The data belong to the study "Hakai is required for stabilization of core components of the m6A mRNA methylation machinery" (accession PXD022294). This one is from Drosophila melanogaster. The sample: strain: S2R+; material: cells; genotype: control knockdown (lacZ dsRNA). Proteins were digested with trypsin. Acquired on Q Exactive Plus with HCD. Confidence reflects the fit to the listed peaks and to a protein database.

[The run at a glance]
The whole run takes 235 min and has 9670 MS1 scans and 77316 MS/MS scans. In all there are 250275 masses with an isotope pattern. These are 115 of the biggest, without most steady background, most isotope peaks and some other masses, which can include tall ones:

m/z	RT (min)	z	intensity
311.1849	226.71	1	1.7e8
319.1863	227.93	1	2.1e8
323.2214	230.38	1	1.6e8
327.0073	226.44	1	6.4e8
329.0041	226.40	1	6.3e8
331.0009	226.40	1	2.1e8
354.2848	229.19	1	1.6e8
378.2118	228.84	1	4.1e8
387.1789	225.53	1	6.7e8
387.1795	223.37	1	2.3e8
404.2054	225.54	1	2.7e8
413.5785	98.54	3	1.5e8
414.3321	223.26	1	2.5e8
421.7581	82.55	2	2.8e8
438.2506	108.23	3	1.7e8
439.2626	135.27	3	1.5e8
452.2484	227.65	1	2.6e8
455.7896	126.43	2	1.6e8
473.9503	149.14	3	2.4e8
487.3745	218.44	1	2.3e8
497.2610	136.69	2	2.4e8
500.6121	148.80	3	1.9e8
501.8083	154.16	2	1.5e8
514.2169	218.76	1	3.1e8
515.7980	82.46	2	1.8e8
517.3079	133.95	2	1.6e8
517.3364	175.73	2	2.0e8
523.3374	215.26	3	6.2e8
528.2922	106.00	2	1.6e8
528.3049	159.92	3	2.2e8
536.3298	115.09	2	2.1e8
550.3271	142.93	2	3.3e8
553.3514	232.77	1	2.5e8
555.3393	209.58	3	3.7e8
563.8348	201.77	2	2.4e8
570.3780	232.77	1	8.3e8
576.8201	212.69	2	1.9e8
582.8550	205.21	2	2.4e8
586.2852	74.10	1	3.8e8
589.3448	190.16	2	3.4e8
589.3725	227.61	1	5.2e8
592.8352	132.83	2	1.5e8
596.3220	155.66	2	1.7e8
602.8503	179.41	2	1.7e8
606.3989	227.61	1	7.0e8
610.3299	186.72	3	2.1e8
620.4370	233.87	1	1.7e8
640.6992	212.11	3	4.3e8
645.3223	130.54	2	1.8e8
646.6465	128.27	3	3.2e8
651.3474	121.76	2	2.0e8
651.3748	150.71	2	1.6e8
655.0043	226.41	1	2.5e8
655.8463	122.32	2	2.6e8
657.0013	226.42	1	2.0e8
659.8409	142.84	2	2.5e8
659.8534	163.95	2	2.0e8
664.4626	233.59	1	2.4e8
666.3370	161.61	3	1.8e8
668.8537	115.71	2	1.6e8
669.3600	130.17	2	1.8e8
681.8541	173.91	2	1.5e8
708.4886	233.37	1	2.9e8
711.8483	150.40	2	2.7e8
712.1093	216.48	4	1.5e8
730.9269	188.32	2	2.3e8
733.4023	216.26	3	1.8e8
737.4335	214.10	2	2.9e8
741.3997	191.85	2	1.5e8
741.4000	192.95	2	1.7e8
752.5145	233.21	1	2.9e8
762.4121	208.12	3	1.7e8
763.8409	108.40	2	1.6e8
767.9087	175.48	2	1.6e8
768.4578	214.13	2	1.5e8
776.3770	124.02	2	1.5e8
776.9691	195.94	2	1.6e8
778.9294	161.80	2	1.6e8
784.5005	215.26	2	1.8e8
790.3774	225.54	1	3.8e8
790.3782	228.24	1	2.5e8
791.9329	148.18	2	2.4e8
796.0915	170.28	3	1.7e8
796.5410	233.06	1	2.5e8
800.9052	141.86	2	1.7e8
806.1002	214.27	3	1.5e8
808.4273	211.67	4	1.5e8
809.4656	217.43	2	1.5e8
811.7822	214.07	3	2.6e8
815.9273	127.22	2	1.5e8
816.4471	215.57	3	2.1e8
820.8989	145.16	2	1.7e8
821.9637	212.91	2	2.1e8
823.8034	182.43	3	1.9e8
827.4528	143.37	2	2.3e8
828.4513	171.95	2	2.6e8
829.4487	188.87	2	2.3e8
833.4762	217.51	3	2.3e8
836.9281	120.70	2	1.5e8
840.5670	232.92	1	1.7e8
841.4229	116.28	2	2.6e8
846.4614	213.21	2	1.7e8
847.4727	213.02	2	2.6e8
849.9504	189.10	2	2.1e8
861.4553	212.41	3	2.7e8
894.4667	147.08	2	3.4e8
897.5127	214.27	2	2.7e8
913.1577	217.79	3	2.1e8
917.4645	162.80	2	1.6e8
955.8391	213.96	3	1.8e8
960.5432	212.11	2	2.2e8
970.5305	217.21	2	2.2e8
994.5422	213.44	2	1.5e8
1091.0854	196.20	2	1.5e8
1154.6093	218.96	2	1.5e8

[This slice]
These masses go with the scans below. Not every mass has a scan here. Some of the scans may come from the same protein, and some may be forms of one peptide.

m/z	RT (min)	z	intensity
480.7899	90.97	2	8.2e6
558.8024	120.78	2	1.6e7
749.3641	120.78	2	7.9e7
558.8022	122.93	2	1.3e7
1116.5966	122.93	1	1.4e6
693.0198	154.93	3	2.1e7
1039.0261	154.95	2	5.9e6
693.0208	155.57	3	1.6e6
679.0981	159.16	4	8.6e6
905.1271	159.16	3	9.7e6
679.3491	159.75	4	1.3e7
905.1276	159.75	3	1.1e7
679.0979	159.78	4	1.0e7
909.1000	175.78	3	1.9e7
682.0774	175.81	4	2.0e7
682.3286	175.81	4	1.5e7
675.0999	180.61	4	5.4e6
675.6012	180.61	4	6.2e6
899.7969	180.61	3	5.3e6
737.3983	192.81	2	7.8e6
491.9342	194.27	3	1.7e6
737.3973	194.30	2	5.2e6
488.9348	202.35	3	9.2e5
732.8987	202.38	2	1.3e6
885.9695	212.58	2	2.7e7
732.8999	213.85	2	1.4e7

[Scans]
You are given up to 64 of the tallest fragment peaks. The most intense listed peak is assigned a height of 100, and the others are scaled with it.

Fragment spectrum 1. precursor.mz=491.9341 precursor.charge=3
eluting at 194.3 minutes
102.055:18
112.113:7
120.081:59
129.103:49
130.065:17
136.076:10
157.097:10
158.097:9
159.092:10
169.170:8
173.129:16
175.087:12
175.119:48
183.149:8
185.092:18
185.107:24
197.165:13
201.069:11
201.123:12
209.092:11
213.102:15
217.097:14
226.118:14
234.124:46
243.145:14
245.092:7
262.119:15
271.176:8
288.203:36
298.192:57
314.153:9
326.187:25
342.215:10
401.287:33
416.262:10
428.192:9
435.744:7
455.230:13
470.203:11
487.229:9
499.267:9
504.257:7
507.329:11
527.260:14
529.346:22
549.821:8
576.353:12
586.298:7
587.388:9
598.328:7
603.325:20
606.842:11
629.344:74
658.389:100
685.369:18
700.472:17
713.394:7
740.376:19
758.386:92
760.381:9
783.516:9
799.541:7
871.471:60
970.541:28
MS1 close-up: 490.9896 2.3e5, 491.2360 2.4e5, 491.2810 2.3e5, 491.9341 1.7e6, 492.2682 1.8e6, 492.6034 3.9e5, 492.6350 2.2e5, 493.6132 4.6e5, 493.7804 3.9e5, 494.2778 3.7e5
First choice: NFNKVIEC[+125.0477]LLR 0.99
Matched peaks:
- E immonium, 102.055
- F immonium, 120.081
- y1, 175.119
- a2, 234.124
- internal NK, 243.145
- b2-NH3, 245.092
- b2, 262.119
- y2-NH3, 271.176
- y2, 288.203
- internal NKV, 342.215
- y3, 401.287
- internal C[+125.0477]LL, 455.230
- b4-NH3, 487.229
- b4, 504.257
- y8(2+), 549.821
- b5-NH3, 586.298
- y9-NH3(2+), 598.328
- b5, 603.325
- y9(2+), 606.842
- y4, 629.344
- y5-H2O, 740.376
- y5, 758.386
- y6, 871.471
- y7, 970.541

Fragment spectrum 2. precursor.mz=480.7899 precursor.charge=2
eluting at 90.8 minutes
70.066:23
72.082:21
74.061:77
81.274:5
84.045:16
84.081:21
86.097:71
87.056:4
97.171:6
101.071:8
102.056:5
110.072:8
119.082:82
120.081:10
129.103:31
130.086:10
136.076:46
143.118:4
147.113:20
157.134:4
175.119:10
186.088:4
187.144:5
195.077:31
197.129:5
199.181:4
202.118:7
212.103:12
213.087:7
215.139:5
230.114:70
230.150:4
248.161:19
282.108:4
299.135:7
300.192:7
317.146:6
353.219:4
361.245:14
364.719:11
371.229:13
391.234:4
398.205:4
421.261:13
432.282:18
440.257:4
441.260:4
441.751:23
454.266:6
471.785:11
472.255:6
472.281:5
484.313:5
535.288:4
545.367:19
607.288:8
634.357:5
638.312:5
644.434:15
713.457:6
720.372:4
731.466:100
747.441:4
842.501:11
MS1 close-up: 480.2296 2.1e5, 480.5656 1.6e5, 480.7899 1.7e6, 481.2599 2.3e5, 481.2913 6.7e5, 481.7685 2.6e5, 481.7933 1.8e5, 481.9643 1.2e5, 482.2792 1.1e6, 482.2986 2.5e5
First choice: TQSVLALTK 0.99
Matched peaks:
- V immonium, 72.082
- a1, 74.061
- Q-NH3 immonium, 84.045
- K-NH3 immonium, 84.081
- L/I immonium, 86.097
- Q immonium, 101.071
- y1-H2O, 129.103
- y1-NH3, 130.086
- y1, 147.113
- internal LT-CO, 187.144
- internal LT-H2O, 197.129
- a2, 202.118
- b2-H2O, 212.103
- b2-NH3, 213.087
- internal LT, 215.139
- b2, 230.114
- y2-H2O, 230.150
- y2, 248.161
- b3-H2O, 299.135
- internal SVL, 300.192
- b3, 317.146
- y3, 361.245
- internal SVLA, 371.229
- b4-H2O, 398.205
- y8-H2O(2+), 421.261
- y4, 432.282
- prec-H2O(2+), 471.785
- prec-NH3(2+), 472.281
- y5, 545.367
- y6, 644.434
- y7-H2O, 713.457
- y7, 731.466
- y8-NH3, 842.501

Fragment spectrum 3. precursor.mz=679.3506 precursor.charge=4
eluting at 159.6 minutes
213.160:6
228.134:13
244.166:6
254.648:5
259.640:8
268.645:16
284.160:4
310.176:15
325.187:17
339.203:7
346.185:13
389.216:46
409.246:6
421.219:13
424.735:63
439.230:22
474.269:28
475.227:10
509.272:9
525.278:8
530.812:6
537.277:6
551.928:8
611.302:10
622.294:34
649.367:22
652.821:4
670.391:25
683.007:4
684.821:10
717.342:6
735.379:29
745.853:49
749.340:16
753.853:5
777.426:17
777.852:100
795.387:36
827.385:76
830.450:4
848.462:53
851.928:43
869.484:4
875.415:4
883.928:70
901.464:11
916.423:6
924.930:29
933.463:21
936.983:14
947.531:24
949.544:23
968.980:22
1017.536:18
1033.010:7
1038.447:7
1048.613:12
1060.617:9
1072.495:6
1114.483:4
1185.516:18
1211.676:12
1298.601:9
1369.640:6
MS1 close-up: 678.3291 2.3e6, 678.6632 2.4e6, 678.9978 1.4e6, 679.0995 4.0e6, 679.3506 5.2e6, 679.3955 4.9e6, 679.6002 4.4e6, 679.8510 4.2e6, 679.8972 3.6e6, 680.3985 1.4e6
First choice: HSLTPLQAVLVGEM[+15.9949]GDRENIQAYR isolated at M+1 0.99
Matched peaks:
- internal VL, 213.160
- internal NI, 228.134
- b5-H2O(2+), 259.640
- b5(2+), 268.645
- b6(2+), 325.187
- internal PLQ, 339.203
- b7(2+), 389.216
- b4-H2O, 421.219
- b8(2+), 424.735
- b4, 439.230
- b9(2+), 474.269
- y8(2+), 525.278
- b10(2+), 530.812
- y4, 537.277
- y14(3+), 551.928
- y10(2+), 611.302
- b6, 649.367
- y11-CH4SO(2+), 652.821
- y11(2+), 684.821
- y12-CH4SO(2+), 717.342
- y13-CH4SO(2+), 745.853
- y12(2+), 749.340
- b7, 777.426
- y13(2+), 777.852
- y14-CH4SO(2+), 795.387
- y14(2+), 827.385
- b8-H2O, 830.450
- b8, 848.462
- y15-CH4SO(2+), 851.928
- y15-NH3(2+), 875.415
- y15(2+), 883.928
- y16-CH4SO(2+), 901.464
- y16(2+), 933.463
- y17-CH4SO(2+), 936.983
- b9, 947.531
- y17(2+), 968.980
- y18(2+), 1033.010
- b10, 1060.617

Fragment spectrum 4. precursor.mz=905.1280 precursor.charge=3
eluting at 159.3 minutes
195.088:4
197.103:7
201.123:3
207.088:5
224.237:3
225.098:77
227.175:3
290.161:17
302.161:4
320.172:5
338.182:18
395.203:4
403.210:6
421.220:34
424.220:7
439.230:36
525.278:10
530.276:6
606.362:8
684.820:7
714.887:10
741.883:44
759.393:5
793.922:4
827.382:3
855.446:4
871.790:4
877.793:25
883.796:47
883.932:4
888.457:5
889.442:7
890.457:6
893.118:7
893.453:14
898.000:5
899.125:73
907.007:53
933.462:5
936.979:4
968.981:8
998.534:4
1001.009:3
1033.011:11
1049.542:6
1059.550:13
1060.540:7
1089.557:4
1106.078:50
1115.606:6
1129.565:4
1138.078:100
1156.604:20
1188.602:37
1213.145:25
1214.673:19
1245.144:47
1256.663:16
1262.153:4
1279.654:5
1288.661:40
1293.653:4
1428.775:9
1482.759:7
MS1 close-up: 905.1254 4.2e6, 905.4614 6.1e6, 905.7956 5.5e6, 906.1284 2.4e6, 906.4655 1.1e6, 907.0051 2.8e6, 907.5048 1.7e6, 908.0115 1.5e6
First choice: HSLTPLQAVLVGEM[+15.9949]GDRENIQAYR 0.99
Matched peaks:
- a2, 197.103
- internal SL, 201.123
- b2-H2O, 207.088
- b2, 225.098
- b3-H2O, 320.172
- b3, 338.182
- b4-H2O, 421.220
- b4, 439.230
- y8(2+), 525.278
- y11(2+), 684.820
- y14(2+), 827.382
- prec-CH4SO(3+), 883.796
- y15(2+), 883.932
- y7, 893.453
- prec-H2O(3+), 899.125
- y16(2+), 933.462
- y17-CH4SO(2+), 936.979
- y17(2+), 968.981
- y18-CH4SO(2+), 1001.009
- y18(2+), 1033.011
- y8, 1049.542
- y19(2+), 1089.557
- y20-CH4SO(2+), 1106.078
- y20-NH3(2+), 1129.565
- y20(2+), 1138.078
- b22(2+), 1188.602
- y22-CH4SO(2+), 1213.145
- y22(2+), 1245.144
- y23-CH4SO(2+), 1256.663
- y23-H2O(2+), 1279.654
- y23(2+), 1288.661
- b14-CH4SO, 1428.775

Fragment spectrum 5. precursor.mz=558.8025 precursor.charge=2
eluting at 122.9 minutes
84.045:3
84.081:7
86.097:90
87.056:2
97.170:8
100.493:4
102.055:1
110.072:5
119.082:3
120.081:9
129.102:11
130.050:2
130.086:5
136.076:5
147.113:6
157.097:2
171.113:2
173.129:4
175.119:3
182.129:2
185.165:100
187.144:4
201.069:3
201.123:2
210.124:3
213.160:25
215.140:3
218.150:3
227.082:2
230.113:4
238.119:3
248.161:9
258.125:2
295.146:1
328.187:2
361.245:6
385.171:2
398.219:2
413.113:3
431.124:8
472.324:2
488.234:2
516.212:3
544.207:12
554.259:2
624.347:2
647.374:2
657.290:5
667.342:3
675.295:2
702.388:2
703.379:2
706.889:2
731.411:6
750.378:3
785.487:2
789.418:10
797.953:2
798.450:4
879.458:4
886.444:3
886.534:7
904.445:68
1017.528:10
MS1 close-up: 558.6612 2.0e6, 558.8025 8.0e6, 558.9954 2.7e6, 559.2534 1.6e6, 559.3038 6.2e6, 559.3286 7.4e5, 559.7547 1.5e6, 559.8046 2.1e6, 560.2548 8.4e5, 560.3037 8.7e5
First choice: VIDSC[+125.0477]LITK 0.99
Matched peaks:
- K-NH3 immonium, 84.081
- L/I immonium, 86.097
- y1-H2O, 129.102
- y1-NH3, 130.086
- y1, 147.113
- a2, 185.165
- internal IT-CO, 187.144
- b2, 213.160
- internal IT, 215.140
- y2, 248.161
- b3, 328.187
- y3, 361.245
- internal DSC[+125.0477]-H2O, 413.113
- internal DSC[+125.0477], 431.124
- internal IDSC[+125.0477], 544.207
- y5, 702.388
- y6, 789.418
- y7, 904.445
- y8, 1017.528

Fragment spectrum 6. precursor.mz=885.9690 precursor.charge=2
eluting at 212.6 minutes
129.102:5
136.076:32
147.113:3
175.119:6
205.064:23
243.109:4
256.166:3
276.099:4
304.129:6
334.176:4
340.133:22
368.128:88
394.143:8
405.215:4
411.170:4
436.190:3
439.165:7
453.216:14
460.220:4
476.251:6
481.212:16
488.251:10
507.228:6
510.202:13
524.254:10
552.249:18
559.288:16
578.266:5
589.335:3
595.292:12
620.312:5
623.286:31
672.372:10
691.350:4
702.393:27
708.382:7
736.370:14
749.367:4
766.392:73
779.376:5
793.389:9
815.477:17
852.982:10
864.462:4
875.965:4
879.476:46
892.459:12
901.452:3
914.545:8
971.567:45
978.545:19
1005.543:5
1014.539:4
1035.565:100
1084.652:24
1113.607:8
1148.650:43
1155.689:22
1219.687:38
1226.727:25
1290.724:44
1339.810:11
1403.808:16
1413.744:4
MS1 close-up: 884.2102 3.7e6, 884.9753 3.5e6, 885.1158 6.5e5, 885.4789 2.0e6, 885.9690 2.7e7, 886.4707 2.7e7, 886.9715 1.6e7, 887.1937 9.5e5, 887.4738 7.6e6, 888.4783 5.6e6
First choice: M[+15.9949]GYIAALGVLPSFM[+15.9949]IR 0.99
Matched peaks:
- Y immonium, 136.076
- y1, 175.119
- b2, 205.064
- internal IAA, 256.166
- b3-CH4SO, 304.129
- internal GYI, 334.176
- a3, 340.133
- b3, 368.128
- internal GYIA, 405.215
- a4, 453.216
- b4, 481.212
- b5-CH4SO, 488.251
- a5, 524.254
- b5, 552.249
- b6-CH4SO, 559.288
- a6, 595.292
- b6, 623.286
- b7-CH4SO, 672.372
- y6-CH4SO, 702.393
- b7, 736.370
- y6-NH3, 749.367
- y6, 766.392
- b8, 793.389
- y7-CH4SO, 815.477
- a9, 864.462
- y7, 879.476
- b9, 892.459
- y8-CH4SO, 914.545
- y9-CH4SO, 971.567
- y8, 978.545
- b10, 1005.543
- y9, 1035.565
- y10-CH4SO, 1084.652
- y10, 1148.650
- y11-CH4SO, 1155.689
- y11, 1219.687
- y12-CH4SO, 1226.727
- y12, 1290.724
- y13-CH4SO, 1339.810
- y13, 1403.808

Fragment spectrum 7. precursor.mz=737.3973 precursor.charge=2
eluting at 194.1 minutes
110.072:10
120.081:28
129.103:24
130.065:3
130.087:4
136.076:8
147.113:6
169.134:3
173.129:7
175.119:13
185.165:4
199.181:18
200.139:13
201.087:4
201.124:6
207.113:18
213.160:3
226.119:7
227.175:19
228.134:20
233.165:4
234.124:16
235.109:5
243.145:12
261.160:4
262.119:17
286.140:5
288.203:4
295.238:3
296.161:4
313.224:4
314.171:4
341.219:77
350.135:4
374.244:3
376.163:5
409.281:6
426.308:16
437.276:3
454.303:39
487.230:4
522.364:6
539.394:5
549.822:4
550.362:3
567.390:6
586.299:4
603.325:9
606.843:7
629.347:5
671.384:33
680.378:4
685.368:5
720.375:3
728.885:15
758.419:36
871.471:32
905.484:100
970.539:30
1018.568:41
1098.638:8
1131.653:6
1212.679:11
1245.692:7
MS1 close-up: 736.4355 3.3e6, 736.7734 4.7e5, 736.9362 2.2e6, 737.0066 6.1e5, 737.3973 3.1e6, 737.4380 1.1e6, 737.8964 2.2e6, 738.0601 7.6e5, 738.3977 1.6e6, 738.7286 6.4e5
Same neutral mass as scan 1, in a different charge state and at about the same time. Recurring here: that scan's b5, y1, y2, y4, y6, y7, y8(2+) and y9(2+).
First choice: NFNKVIEC[+125.0477]LLR 0.99
Matched peaks:
- F immonium, 120.081
- y1, 175.119
- a2, 234.124
- b2, 262.119
- y2, 288.203
- b3, 376.163
- b4-NH3, 487.230
- y8(2+), 549.822
- b5-NH3, 586.299
- b5, 603.325
- y9(2+), 606.843
- y4, 629.347
- y10(2+), 680.378
- prec-NH3(2+), 728.885
- y6, 871.471
- y7, 970.539
- y8, 1098.638
- y9, 1212.679

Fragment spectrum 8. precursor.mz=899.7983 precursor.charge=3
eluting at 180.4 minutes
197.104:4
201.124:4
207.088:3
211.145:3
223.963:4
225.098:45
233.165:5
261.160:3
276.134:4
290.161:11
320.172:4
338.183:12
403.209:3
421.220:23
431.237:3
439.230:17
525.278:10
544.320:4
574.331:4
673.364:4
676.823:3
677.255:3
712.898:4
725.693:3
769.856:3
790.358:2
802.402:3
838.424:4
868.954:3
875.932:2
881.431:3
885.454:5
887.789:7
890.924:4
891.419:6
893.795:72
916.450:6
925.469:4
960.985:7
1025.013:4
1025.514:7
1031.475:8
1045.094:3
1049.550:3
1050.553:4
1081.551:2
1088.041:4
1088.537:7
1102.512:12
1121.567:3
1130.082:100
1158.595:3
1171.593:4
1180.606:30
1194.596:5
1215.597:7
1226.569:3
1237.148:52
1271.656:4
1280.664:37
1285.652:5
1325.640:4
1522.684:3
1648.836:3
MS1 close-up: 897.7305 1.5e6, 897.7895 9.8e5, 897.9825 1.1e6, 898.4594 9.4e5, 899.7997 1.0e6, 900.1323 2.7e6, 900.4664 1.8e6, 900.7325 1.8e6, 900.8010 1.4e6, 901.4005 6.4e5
Relative to scan 4, this peptide measures about 15.99 Da lighter. The peaks in common include that scan's b2, b3, b4, y8 and y8(2+). Shifted by that mass, divided by the ion's charge: scan 4's b22(2+) to 1180.606, y11(2+) to 676.823, y15(2+) to 875.932, y16(2+) to 925.469, y17(2+) to 960.985.
First choice: HSLTPLQAVLVGEMGDRENIQAYR 0.99
Matched peaks:
- a2, 197.104
- internal SL, 201.124
- b2-H2O, 207.088
- internal PL, 211.145
- b2, 225.098
- b3-H2O, 320.172
- b3, 338.183
- b4-H2O, 421.220
- b4, 439.230
- y8(2+), 525.278
- y11(2+), 676.823
- y13(2+), 769.856
- y15(2+), 875.932
- prec-H2O(3+), 893.795
- y16(2+), 925.469
- y17(2+), 960.985
- y18(2+), 1025.013
- y18(2+) isotope, 1025.514
- y8, 1049.550
- y8 isotope, 1050.553
- y19(2+), 1081.551
- y20-NH3(2+), 1121.567
- y20(2+), 1130.082
- b22-H2O(2+), 1171.593
- b22(2+), 1180.606
- y22(2+), 1237.148
- y23-H2O(2+), 1271.656
- y23(2+), 1280.664
- b16, 1648.836

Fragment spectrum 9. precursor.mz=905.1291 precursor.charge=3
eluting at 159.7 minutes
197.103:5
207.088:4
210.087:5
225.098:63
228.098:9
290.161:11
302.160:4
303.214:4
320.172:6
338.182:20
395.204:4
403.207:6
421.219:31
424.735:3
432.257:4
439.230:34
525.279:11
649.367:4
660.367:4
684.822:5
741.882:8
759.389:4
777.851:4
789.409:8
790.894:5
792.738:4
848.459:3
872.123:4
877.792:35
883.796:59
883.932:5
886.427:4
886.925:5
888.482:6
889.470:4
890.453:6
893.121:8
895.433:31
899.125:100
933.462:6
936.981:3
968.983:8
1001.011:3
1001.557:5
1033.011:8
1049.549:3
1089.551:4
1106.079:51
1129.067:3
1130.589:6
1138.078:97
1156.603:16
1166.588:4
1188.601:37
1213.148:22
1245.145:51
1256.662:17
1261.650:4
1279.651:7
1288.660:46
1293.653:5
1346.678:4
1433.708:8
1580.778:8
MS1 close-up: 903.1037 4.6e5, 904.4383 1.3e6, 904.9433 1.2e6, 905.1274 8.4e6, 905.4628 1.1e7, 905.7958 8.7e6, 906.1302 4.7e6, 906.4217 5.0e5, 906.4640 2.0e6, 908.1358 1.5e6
The same precursor as scan 4 and at about the same time. Recurring here: scan 4's y15(2+), y16(2+), y17(2+), y18(2+), y19(2+), y20(2+), y22(2+) and y23(2+).
First choice: HSLTPLQAVLVGEM[+15.9949]GDRENIQAYR 0.99
Matched peaks:
- a2, 197.103
- b2-H2O, 207.088
- b2, 225.098
- b3-H2O, 320.172
- b3, 338.182
- b4-H2O, 421.219
- b8(2+), 424.735
- b4, 439.230
- y8(2+), 525.279
- b6, 649.367
- y11(2+), 684.822
- y13(2+), 777.851
- y21(3+), 792.738
- b8, 848.459
- prec-CH4SO(3+), 883.796
- y15(2+), 883.932
- prec-H2O(3+), 899.125
- y16(2+), 933.462
- y17-CH4SO(2+), 936.981
- y17(2+), 968.983
- y18-CH4SO(2+), 1001.011
- y18(2+), 1033.011
- y8, 1049.549
- y19(2+), 1089.551
- y20-CH4SO(2+), 1106.079
- y20-H2O(2+), 1129.067
- y20(2+), 1138.078
- b22(2+), 1188.601
- y22-CH4SO(2+), 1213.148
- y22(2+), 1245.145
- y23-CH4SO(2+), 1256.662
- y23-H2O(2+), 1279.651
- y23(2+), 1288.660

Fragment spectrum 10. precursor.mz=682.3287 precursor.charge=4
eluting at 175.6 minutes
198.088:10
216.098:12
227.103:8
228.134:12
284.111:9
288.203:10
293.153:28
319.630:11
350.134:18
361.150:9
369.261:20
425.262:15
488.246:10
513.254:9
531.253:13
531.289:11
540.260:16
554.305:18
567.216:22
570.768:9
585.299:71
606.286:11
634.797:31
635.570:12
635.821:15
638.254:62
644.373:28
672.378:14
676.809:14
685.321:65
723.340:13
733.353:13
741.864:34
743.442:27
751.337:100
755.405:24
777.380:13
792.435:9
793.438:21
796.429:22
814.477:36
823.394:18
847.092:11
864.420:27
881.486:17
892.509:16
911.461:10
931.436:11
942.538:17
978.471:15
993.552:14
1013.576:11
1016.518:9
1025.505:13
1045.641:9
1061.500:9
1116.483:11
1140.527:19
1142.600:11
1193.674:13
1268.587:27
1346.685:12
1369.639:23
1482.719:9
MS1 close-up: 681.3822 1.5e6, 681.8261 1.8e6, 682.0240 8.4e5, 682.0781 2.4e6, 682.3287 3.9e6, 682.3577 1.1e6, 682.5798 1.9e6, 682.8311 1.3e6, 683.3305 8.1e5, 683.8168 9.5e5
First choice: HGENEAIINTYLTGADNDLEEHIR isolated at M+2 0.99
Matched peaks:
- internal NT-H2O, 198.088
- internal NT, 216.098
- internal IN, 228.134
- b5(2+), 284.111
- y2, 288.203
- b6(2+), 319.630
- y3, 425.262
- y8(2+), 513.254
- b10-H2O(2+), 531.253
- b10(2+), 540.260
- y4, 554.305
- b5, 567.216
- y9(2+), 570.768
- y10(2+), 606.286
- y11(2+), 634.797
- b6, 638.254
- y12-NH3(2+), 676.809
- y12(2+), 685.321
- a7, 723.340
- y13-NH3(2+), 733.353
- y13(2+), 741.864
- b7, 751.337
- y6, 796.429
- y14(2+), 823.394
- b8, 864.420
- y7, 911.461
- b9, 978.471
- y8, 1025.505
- b10-H2O, 1061.500
- y9, 1140.527
- y11, 1268.587
- y12, 1369.639
- y13, 1482.719

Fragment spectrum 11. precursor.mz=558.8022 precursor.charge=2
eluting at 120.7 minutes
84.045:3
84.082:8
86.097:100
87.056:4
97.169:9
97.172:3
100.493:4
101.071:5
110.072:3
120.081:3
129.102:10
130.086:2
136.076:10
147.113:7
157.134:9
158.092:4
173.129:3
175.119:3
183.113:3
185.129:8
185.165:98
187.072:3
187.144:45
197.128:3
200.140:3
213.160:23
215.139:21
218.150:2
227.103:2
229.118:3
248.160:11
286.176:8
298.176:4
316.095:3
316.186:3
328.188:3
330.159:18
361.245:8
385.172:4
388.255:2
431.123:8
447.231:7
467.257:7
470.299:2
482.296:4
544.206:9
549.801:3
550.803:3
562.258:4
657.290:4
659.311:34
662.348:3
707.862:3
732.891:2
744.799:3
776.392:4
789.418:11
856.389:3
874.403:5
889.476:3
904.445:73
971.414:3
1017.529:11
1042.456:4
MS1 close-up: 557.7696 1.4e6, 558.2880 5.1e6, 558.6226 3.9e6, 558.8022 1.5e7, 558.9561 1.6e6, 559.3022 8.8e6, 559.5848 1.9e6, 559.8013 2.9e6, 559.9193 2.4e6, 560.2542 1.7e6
Same precursor as scan 5, but 2 min earlier. Shared peaks include that scan's b2, b3, y1, y2, y3, y6, y7 and y8.
First choice: VIDSC[+125.0477]LITK 0.99
Matched peaks:
- K-NH3 immonium, 84.082
- L/I immonium, 86.097
- y1-H2O, 129.102
- y1-NH3, 130.086
- y1, 147.113
- a2, 185.165
- internal IT-CO, 187.144
- internal IT-H2O, 197.128
- b2, 213.160
- internal IT, 215.139
- internal ID, 229.118
- y2, 248.160
- internal SC[+125.0477], 316.095
- b3, 328.188
- y3, 361.245
- internal DSC[+125.0477], 431.123
- internal IDSC[+125.0477], 544.206
- prec-H2O(2+), 549.801
- y6, 789.418
- y7, 904.445
- y8, 1017.529

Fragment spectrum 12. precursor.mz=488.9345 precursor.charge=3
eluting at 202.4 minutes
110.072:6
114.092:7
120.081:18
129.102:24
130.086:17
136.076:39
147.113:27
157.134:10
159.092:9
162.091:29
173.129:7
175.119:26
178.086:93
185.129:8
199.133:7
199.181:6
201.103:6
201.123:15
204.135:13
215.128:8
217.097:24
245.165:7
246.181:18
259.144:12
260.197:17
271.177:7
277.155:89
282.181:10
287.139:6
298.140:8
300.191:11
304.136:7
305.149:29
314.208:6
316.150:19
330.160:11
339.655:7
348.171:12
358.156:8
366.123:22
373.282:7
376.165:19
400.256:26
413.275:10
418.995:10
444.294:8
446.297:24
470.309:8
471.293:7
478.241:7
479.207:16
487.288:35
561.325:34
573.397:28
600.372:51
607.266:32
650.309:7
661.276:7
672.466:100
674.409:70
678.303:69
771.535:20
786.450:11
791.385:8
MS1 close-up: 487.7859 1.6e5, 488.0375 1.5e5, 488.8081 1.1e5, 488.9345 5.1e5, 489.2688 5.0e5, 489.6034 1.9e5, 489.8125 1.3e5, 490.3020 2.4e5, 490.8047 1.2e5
First choice: C[+125.0477]HLQAILDSLVK 0.99
Matched peaks:
- H immonium, 110.072
- y1-H2O, 129.102
- y1-NH3, 130.086
- y1, 147.113
- y2, 246.181
- internal SLV-H2O, 282.181
- internal LDS-H2O, 298.140
- internal SLV, 300.191
- b4(2+), 304.136
- internal LDS, 316.150
- b5(2+), 339.655
- b2, 366.123
- y4, 446.297
- b3, 479.207
- y5, 561.325
- b4, 607.266
- a5, 650.309
- b5-NH3, 661.276
- y6, 674.409
- b5, 678.303
- b6, 791.385

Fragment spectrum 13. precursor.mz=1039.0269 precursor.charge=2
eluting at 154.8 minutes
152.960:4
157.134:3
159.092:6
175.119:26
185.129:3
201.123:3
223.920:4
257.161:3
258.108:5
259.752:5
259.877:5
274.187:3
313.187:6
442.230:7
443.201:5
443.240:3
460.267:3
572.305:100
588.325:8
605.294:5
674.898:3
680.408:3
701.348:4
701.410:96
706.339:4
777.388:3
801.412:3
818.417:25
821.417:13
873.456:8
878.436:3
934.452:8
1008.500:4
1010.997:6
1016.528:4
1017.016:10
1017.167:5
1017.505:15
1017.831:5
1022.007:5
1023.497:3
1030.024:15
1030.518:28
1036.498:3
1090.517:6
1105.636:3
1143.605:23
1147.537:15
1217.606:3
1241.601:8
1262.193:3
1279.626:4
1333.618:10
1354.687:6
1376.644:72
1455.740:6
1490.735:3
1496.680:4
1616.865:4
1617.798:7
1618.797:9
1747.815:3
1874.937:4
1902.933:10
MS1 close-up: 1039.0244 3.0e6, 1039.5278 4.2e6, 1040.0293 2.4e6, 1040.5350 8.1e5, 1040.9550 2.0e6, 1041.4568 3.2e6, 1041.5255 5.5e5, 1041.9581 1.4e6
First choice: ALQEYTLDNRGDIGAWVR 0.99
Matched peaks:
- a2, 157.134
- W immonium, 159.092
- y1, 175.119
- b2, 185.129
- y2-NH3, 257.161
- internal QE, 258.108
- y2, 274.187
- b3, 313.187
- b4, 442.230
- internal DNRG, 443.201
- y3-NH3, 443.240
- y3, 460.267
- y10(2+), 572.305
- y5, 588.325
- b5, 605.294
- y6, 701.410
- b6, 706.339
- b7-H2O, 801.412
- y14(2+), 818.417
- y8, 873.456
- b8, 934.452
- prec-H2O(2+), 1030.024
- prec-NH3(2+), 1030.518
- y10, 1143.605
- y11-NH3, 1241.601
- y12-NH3, 1354.687
- b12, 1376.644
- y13-NH3, 1455.740
- b15, 1617.798
- y14-NH3, 1618.797
- a17, 1874.937
- b17, 1902.933

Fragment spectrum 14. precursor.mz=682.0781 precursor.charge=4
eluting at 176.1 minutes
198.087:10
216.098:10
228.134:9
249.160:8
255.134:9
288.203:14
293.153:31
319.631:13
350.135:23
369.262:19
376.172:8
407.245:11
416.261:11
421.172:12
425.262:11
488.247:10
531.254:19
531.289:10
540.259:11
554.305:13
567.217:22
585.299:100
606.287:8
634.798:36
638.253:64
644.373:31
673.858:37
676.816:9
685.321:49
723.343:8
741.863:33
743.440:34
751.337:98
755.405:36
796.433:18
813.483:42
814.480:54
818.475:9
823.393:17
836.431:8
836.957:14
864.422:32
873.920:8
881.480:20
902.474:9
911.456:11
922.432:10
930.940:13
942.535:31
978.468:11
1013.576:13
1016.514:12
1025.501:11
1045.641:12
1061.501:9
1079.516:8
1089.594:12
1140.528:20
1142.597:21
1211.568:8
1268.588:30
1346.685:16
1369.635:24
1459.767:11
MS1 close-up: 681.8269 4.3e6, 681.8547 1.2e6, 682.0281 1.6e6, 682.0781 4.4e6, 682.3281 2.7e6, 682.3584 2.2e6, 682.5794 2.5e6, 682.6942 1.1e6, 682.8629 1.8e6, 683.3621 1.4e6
First choice: HGENEAIINTYLTGADNDLEEHIR isolated at M+1 0.99
Matched peaks:
- internal NT-H2O, 198.087
- internal NT, 216.098
- internal IN, 228.134
- y2, 288.203
- b6(2+), 319.631
- b7(2+), 376.172
- y3, 425.262
- b10-H2O(2+), 531.254
- b10(2+), 540.259
- y4, 554.305
- b5, 567.217
- y10(2+), 606.287
- y11(2+), 634.798
- b6, 638.253
- y12(2+), 685.321
- a7, 723.343
- y13(2+), 741.863
- b7, 751.337
- y6, 796.433
- y14(2+), 823.393
- a8, 836.431
- b8, 864.422
- y15(2+), 873.920
- y7, 911.456
- y16-NH3(2+), 922.432
- y16(2+), 930.940
- b9, 978.468
- y8, 1025.501
- b10-H2O, 1061.501
- b10, 1079.516
- y9, 1140.528
- y10, 1211.568
- y11, 1268.588
- y12, 1369.635

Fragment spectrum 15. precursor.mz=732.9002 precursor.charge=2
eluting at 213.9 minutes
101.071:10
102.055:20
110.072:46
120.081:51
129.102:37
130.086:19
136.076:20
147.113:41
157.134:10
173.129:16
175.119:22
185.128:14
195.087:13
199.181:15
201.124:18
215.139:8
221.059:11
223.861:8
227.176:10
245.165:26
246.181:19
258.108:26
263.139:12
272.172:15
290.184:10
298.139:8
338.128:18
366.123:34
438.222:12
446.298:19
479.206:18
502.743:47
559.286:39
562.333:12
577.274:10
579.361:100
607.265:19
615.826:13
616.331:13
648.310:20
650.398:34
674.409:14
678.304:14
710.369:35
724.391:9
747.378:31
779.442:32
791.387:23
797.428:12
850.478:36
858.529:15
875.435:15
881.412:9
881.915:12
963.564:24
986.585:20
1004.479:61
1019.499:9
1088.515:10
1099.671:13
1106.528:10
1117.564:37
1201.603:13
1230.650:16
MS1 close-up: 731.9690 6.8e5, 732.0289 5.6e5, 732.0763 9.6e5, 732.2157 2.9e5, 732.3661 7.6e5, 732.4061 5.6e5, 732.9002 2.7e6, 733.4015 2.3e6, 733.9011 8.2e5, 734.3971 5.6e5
Same neutral mass as scan 12, in a different charge state, but 11 min later. The peaks in common include scan 12's b3, b4, b5, b6, y1, y2, y4 and y6.
First choice: C[+125.0477]HLQAILDSLVK 0.99
Matched peaks:
- Q immonium, 101.071
- H immonium, 110.072
- y1-H2O, 129.102
- y1-NH3, 130.086
- y1, 147.113
- y2, 246.181
- a2, 338.128
- b2, 366.123
- y4, 446.298
- b3, 479.206
- b4, 607.265
- y6, 674.409
- b5, 678.304
- b6, 791.387
- y8, 858.529
- y9, 986.585
- b8, 1019.499
- b9-H2O, 1088.515
- y10, 1099.671
- b9, 1106.528
- b10-H2O, 1201.603

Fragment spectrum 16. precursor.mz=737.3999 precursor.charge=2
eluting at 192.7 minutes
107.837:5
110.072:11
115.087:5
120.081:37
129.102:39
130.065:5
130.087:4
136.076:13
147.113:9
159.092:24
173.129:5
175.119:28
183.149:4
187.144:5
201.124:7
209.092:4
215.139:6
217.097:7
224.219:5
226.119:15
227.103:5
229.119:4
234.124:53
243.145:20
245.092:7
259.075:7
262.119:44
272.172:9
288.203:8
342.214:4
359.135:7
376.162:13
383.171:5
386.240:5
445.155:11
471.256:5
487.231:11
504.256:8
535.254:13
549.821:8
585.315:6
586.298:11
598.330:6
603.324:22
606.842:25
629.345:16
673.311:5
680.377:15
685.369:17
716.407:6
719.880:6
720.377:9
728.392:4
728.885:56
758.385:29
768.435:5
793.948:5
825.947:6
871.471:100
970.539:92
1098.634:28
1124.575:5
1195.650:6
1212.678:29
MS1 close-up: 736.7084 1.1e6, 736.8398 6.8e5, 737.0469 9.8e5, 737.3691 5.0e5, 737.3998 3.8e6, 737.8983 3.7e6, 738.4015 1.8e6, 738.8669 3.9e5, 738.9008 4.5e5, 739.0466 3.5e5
The same neutral mass as scan 1, at another charge, but 2 min earlier. The peaks in common include scan 1's y1, y2, y4, y5, y6, y7, y8(2+) and y9(2+).
First choice: NFNKVIEC[+125.0477]LLR 0.99
Matched peaks:
- F immonium, 120.081
- y1, 175.119
- a2, 234.124
- internal NK, 243.145
- b2-NH3, 245.092
- b2, 262.119
- y2, 288.203
- internal NKV, 342.214
- b3-NH3, 359.135
- b3, 376.162
- b4-NH3, 487.231
- b4, 504.256
- y8(2+), 549.821
- b5-H2O, 585.315
- b5-NH3, 586.298
- y9-NH3(2+), 598.330
- b5, 603.324
- y9(2+), 606.842
- y4, 629.345
- y10(2+), 680.377
- b6, 716.407
- prec-H2O(2+), 728.392
- prec-NH3(2+), 728.885
- y5, 758.385
- y6, 871.471
- y7, 970.539
- y8, 1098.634
- y9-NH3, 1195.650
- y9, 1212.678

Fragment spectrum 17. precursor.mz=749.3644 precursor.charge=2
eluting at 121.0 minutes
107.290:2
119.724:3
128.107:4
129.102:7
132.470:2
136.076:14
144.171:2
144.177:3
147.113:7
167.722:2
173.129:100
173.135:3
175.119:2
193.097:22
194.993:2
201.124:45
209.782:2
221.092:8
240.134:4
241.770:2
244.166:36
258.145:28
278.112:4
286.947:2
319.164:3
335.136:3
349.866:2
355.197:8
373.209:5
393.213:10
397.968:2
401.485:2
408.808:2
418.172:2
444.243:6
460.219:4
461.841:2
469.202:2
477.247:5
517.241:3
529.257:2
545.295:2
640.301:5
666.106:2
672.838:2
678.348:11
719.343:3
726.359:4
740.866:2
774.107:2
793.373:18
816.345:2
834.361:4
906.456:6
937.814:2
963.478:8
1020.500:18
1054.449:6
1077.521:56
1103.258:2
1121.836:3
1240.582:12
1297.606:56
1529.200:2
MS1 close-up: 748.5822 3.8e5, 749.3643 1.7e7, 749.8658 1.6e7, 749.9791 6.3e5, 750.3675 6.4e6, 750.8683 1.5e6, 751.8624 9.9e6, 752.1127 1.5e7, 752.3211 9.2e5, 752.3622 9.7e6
First choice: TVGYGGGIDSFAEPK 0.99
Matched peaks:
- y1-H2O, 129.102
- Y immonium, 136.076
- y1, 147.113
- a2, 173.129
- internal GY-CO, 193.097
- b2, 201.124
- internal GY, 221.092
- b3-H2O, 240.134
- y2, 244.166
- b3, 258.145
- internal GYG, 278.112
- internal GYGG, 335.136
- y3-H2O, 355.197
- y3, 373.209
- y4, 444.243
- b5-H2O, 460.219
- b6-H2O, 517.241
- y13-H2O(2+), 640.301
- y6, 678.348
- y7, 793.373
- y8, 906.456
- y9, 963.478
- y10, 1020.500
- y11, 1077.521
- y12, 1240.582
- y13, 1297.606

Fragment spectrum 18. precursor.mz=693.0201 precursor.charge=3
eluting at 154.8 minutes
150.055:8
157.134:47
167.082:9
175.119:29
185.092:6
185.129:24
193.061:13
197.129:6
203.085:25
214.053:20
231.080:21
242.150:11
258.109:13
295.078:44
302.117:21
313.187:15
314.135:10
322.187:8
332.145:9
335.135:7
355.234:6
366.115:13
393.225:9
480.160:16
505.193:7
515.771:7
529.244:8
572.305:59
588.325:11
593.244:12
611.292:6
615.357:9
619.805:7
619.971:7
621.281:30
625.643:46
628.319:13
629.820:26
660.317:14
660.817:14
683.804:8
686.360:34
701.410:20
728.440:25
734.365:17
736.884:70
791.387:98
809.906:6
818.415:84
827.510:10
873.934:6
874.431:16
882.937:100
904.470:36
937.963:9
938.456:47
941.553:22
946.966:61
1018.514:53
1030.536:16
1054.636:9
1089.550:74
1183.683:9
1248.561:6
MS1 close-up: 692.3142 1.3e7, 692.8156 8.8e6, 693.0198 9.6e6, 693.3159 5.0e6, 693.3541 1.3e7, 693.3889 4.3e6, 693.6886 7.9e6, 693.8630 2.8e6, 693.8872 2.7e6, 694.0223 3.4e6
The same neutral mass as scan 13, at another charge and at about the same time. The peaks in common include that scan's b2, b3, y1, y5, y6, y10(2+) and y14(2+).
First choice: ALQEYTLDNRGDIGAWVR 0.99
Matched peaks:
- a2, 157.134
- y1, 175.119
- b2, 185.129
- internal LQ, 242.150
- internal QE, 258.109
- b3, 313.187
- y10(2+), 572.305
- y5, 588.325
- y11(2+), 629.820
- y12(2+), 686.360
- y6, 701.410
- y13(2+), 736.884
- y14-NH3(2+), 809.906
- y14(2+), 818.415
- y15-H2O(2+), 873.934
- y15-NH3(2+), 874.431
- y15(2+), 882.937
- y16-H2O(2+), 937.963
- y16-NH3(2+), 938.456
- y16(2+), 946.966
Likely interfering peptide: M[+15.9949]M[+15.9949]ANLGLC[+125.0477]AFR (2+, m/z 692.31): b2 295.078, y2 322.187, b3 366.115, y3 393.225, b4 480.160, b5 593.244, y4 621.281, y5 734.365, y6 791.387, y7 904.470, y8 1018.514, y9 1089.550

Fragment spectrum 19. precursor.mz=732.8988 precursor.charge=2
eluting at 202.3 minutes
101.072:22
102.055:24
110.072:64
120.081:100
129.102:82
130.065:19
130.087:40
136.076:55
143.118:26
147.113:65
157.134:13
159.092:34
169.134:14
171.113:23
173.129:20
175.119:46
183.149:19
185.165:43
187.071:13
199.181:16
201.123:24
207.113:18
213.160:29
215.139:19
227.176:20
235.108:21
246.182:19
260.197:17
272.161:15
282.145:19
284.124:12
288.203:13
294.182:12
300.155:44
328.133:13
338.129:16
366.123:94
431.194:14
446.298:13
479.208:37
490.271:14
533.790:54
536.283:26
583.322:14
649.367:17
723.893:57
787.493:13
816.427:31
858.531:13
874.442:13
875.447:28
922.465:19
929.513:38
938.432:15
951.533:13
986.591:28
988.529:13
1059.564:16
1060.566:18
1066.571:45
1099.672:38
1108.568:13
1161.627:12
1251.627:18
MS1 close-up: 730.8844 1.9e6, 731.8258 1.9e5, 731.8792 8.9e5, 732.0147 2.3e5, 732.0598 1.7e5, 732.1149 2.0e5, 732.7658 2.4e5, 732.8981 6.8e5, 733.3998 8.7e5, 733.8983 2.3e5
The same neutral mass as scan 12, at another charge and at about the same time. Shared peaks include scan 12's b2, b3, y1, y2 and y4.
First choice: C[+125.0477]HLQAILDSLVK 0.99
Matched peaks:
- Q immonium, 101.072
- H immonium, 110.072
- y1-H2O, 129.102
- y1-NH3, 130.087
- y1, 147.113
- y2, 246.182
- a2, 338.129
- b2, 366.123
- y4, 446.298
- b3, 479.208
- prec-H2O(2+), 723.893
- y7, 787.493
- y8, 858.531
- y9, 986.591
- y10, 1099.672

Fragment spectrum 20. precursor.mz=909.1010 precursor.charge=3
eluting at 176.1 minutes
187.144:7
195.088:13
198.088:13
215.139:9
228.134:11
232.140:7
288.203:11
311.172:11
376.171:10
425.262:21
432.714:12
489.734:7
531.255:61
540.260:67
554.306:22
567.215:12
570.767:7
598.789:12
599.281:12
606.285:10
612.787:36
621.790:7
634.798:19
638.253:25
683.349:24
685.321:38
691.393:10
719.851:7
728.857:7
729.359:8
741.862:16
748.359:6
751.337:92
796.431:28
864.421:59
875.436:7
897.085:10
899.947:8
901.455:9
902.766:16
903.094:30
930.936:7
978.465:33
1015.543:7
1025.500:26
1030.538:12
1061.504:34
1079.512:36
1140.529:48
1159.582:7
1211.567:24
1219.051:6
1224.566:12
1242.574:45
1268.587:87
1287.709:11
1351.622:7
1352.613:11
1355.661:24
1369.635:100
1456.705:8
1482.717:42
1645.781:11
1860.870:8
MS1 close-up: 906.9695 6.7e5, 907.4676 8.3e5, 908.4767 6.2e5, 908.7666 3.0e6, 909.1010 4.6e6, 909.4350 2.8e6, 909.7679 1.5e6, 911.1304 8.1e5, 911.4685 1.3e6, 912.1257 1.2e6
First choice: HGENEAIINTYLTGADNDLEEHIR isolated at M+1 0.99
Matched peaks:
- internal LT-CO, 187.144
- b2, 195.088
- internal LT, 215.139
- internal IN, 228.134
- y2, 288.203
- b7(2+), 376.171
- y3, 425.262
- b8(2+), 432.714
- b9(2+), 489.734
- b10-H2O(2+), 531.255
- b10(2+), 540.260
- y4, 554.306
- b5, 567.215
- y9(2+), 570.767
- y10(2+), 606.285
- b11-H2O(2+), 612.787
- b11(2+), 621.790
- y11(2+), 634.798
- b6, 638.253
- y5, 683.349
- y12(2+), 685.321
- b13-H2O(2+), 719.851
- b13(2+), 728.857
- b13(2+) isotope, 729.359
- y13(2+), 741.862
- b14-H2O(2+), 748.359
- b7, 751.337
- y6, 796.431
- b8, 864.421
- prec-H2O(3+), 902.766
- prec-NH3(3+), 903.094
- y16(2+), 930.936
- b9, 978.465
- y8, 1025.500
- b10-H2O, 1061.504
- b10, 1079.512
- y9, 1140.529
- y10, 1211.567
- b22(2+), 1219.051
- b11-H2O, 1224.566
- b11, 1242.574
- y11, 1268.587
- y12-H2O, 1351.622
- y12-NH3, 1352.613
- b12, 1355.661
- y12, 1369.635
- b13, 1456.705
- y13, 1482.717
- y14, 1645.781
- y16, 1860.870

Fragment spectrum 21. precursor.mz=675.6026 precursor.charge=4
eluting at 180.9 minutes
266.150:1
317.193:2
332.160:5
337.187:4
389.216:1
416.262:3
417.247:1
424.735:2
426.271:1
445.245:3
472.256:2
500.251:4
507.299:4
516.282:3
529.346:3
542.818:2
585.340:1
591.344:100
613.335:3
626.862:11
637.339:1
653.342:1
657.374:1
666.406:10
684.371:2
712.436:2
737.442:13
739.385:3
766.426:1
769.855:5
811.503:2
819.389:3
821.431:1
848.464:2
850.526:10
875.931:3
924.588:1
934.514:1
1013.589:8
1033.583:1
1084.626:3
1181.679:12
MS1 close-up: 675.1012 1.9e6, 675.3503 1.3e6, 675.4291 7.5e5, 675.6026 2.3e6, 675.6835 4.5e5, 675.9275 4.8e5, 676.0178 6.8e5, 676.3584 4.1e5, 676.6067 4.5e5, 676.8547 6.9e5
First choice: HSLTPLQAVLVGEMGDRENIQAYR isolated at M+2 0.60; alternatively none of these 0.40
Matched peaks:
- b7(2+), 389.216
- b8(2+), 424.735
- y13(2+), 769.855
- y14(2+), 819.389
- b8, 848.464
- y15(2+), 875.931

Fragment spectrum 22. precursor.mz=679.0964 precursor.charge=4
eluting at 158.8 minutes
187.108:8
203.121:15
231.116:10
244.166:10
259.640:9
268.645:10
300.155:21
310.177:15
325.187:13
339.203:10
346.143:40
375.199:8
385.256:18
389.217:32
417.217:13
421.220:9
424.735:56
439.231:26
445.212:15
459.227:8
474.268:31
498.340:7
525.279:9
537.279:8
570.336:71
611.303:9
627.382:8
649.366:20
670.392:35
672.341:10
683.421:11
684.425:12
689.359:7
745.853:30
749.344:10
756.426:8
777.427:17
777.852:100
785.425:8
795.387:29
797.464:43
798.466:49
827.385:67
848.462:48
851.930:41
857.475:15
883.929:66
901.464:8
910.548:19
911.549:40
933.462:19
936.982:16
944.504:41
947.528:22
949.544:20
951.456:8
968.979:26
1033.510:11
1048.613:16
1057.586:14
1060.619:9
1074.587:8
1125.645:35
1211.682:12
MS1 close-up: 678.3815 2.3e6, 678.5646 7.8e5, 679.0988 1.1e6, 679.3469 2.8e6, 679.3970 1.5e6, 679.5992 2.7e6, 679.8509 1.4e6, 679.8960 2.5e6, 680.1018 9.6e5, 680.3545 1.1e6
The same neutral mass as scan 4, at another charge and at about the same time. Shared peaks include that scan's b4, y8(2+), y14(2+), y15(2+), y16(2+) and y17(2+).
First choice: HSLTPLQAVLVGEM[+15.9949]GDRENIQAYR 0.99
Matched peaks:
- b5-H2O(2+), 259.640
- b5(2+), 268.645
- b6(2+), 325.187
- internal PLQ, 339.203
- b7(2+), 389.217
- b4-H2O, 421.220
- b8(2+), 424.735
- b4, 439.231
- b9(2+), 474.268
- y8(2+), 525.279
- y4, 537.279
- y10(2+), 611.303
- b6, 649.366
- y13-CH4SO(2+), 745.853
- y12(2+), 749.344
- b7, 777.427
- y13(2+), 777.852
- y14-CH4SO(2+), 795.387
- y14(2+), 827.385
- b8, 848.462
- y15-CH4SO(2+), 851.930
- y15(2+), 883.929
- y16-CH4SO(2+), 901.464
- y16(2+), 933.462
- y17-CH4SO(2+), 936.982
- b9, 947.528
- y17(2+), 968.979
- b10, 1060.619
Likely interfering peptide: GLELSTEELPIR (2+, m/z 678.87): b3 300.155, y3 385.256, y4 498.340, y5 627.382, y6 756.426, y7 857.475, y8 944.504, y9 1057.586

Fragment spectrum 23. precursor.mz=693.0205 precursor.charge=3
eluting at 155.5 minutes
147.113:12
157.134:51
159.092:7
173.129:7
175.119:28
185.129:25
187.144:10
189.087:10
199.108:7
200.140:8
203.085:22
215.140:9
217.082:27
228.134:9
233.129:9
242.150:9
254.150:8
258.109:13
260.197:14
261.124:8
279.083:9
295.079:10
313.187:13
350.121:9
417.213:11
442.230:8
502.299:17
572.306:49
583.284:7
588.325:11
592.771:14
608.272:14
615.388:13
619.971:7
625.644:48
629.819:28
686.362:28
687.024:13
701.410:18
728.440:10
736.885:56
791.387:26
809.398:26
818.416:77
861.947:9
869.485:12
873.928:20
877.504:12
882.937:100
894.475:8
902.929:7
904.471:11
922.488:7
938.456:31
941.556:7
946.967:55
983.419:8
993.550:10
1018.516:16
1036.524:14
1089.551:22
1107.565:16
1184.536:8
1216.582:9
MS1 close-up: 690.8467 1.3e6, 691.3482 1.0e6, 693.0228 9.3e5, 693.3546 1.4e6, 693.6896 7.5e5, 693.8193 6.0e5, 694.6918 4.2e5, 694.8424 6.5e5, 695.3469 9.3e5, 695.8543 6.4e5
The same neutral mass as scan 13, at another charge. Shared peaks include scan 13's b2, b3, b4, y1, y5, y6, y10(2+) and y14(2+).
First choice: ALQEYTLDNRGDIGAWVR 0.99
Matched peaks:
- a2, 157.134
- W immonium, 159.092
- y1, 175.119
- b2, 185.129
- internal TL-CO, 187.144
- internal TL, 215.140
- internal LQ, 242.150
- internal QE, 258.109
- b3, 313.187
- b4, 442.230
- y10(2+), 572.306
- y5, 588.325
- y11(2+), 629.819
- y12(2+), 686.362
- prec-H2O(3+), 687.024
- y6, 701.410
- y13(2+), 736.885
- b15(2+), 809.398
- y14(2+), 818.416
- y15-H2O(2+), 873.928
- y15(2+), 882.937
- y16-NH3(2+), 938.456
- y16(2+), 946.967

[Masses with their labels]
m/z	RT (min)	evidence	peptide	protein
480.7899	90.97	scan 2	TQSVLALTK	Tbcd
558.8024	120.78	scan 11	VIDSC[+125.0477]LITK	Tbcd
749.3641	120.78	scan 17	TVGYGGGIDSFAEPK	Tbcd
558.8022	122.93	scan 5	VIDSC[+125.0477]LITK	Tbcd
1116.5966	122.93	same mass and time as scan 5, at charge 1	VIDSC[+125.0477]LITK	Tbcd
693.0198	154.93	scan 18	ALQEYTLDNRGDIGAWVR	Tbcd
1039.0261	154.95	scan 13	ALQEYTLDNRGDIGAWVR	Tbcd
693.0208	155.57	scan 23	ALQEYTLDNRGDIGAWVR	Tbcd
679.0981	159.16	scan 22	HSLTPLQAVLVGEM[+15.9949]GDRENIQAYR	Tbcd
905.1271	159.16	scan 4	HSLTPLQAVLVGEM[+15.9949]GDRENIQAYR	Tbcd
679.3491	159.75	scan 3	HSLTPLQAVLVGEM[+15.9949]GDRENIQAYR isolated at M+1	Tbcd
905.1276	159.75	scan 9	HSLTPLQAVLVGEM[+15.9949]GDRENIQAYR	Tbcd
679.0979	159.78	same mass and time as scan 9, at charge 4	HSLTPLQAVLVGEM[+15.9949]GDRENIQAYR	Tbcd
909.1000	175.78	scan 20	HGENEAIINTYLTGADNDLEEHIR isolated at M+1	Tbcd
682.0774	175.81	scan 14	HGENEAIINTYLTGADNDLEEHIR isolated at M+1	Tbcd
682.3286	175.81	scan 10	HGENEAIINTYLTGADNDLEEHIR isolated at M+2	Tbcd
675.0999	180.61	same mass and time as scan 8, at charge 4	HSLTPLQAVLVGEMGDRENIQAYR	Tbcd
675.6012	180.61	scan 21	HSLTPLQAVLVGEMGDRENIQAYR isolated at M+2 (uncertain)	Tbcd, if the peptide is right
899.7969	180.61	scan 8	HSLTPLQAVLVGEMGDRENIQAYR	Tbcd
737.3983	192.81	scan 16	NFNKVIEC[+125.0477]LLR	Tbcd
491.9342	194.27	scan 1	NFNKVIEC[+125.0477]LLR	Tbcd
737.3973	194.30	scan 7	NFNKVIEC[+125.0477]LLR	Tbcd
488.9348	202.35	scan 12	C[+125.0477]HLQAILDSLVK	Tbcd
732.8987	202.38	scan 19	C[+125.0477]HLQAILDSLVK	Tbcd
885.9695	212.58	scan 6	M[+15.9949]GYIAALGVLPSFM[+15.9949]IR	Tbcd
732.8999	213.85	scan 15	C[+125.0477]HLQAILDSLVK	Tbcd

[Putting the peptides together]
- Scans 1, 2, 3, 4, 5, 6, 7, 8, 9, 10, 11, 12, 13, 14, 15, 16, 17, 18, 19, 20, 22 and 23: 9 peptides of Tubulin-specific chaperone D (Tbcd, Q9VQ78). These scans cover residues 698-706, 732-807, 813-821 and 825-868 of its 1189 residues. Scan 21 may belong here too.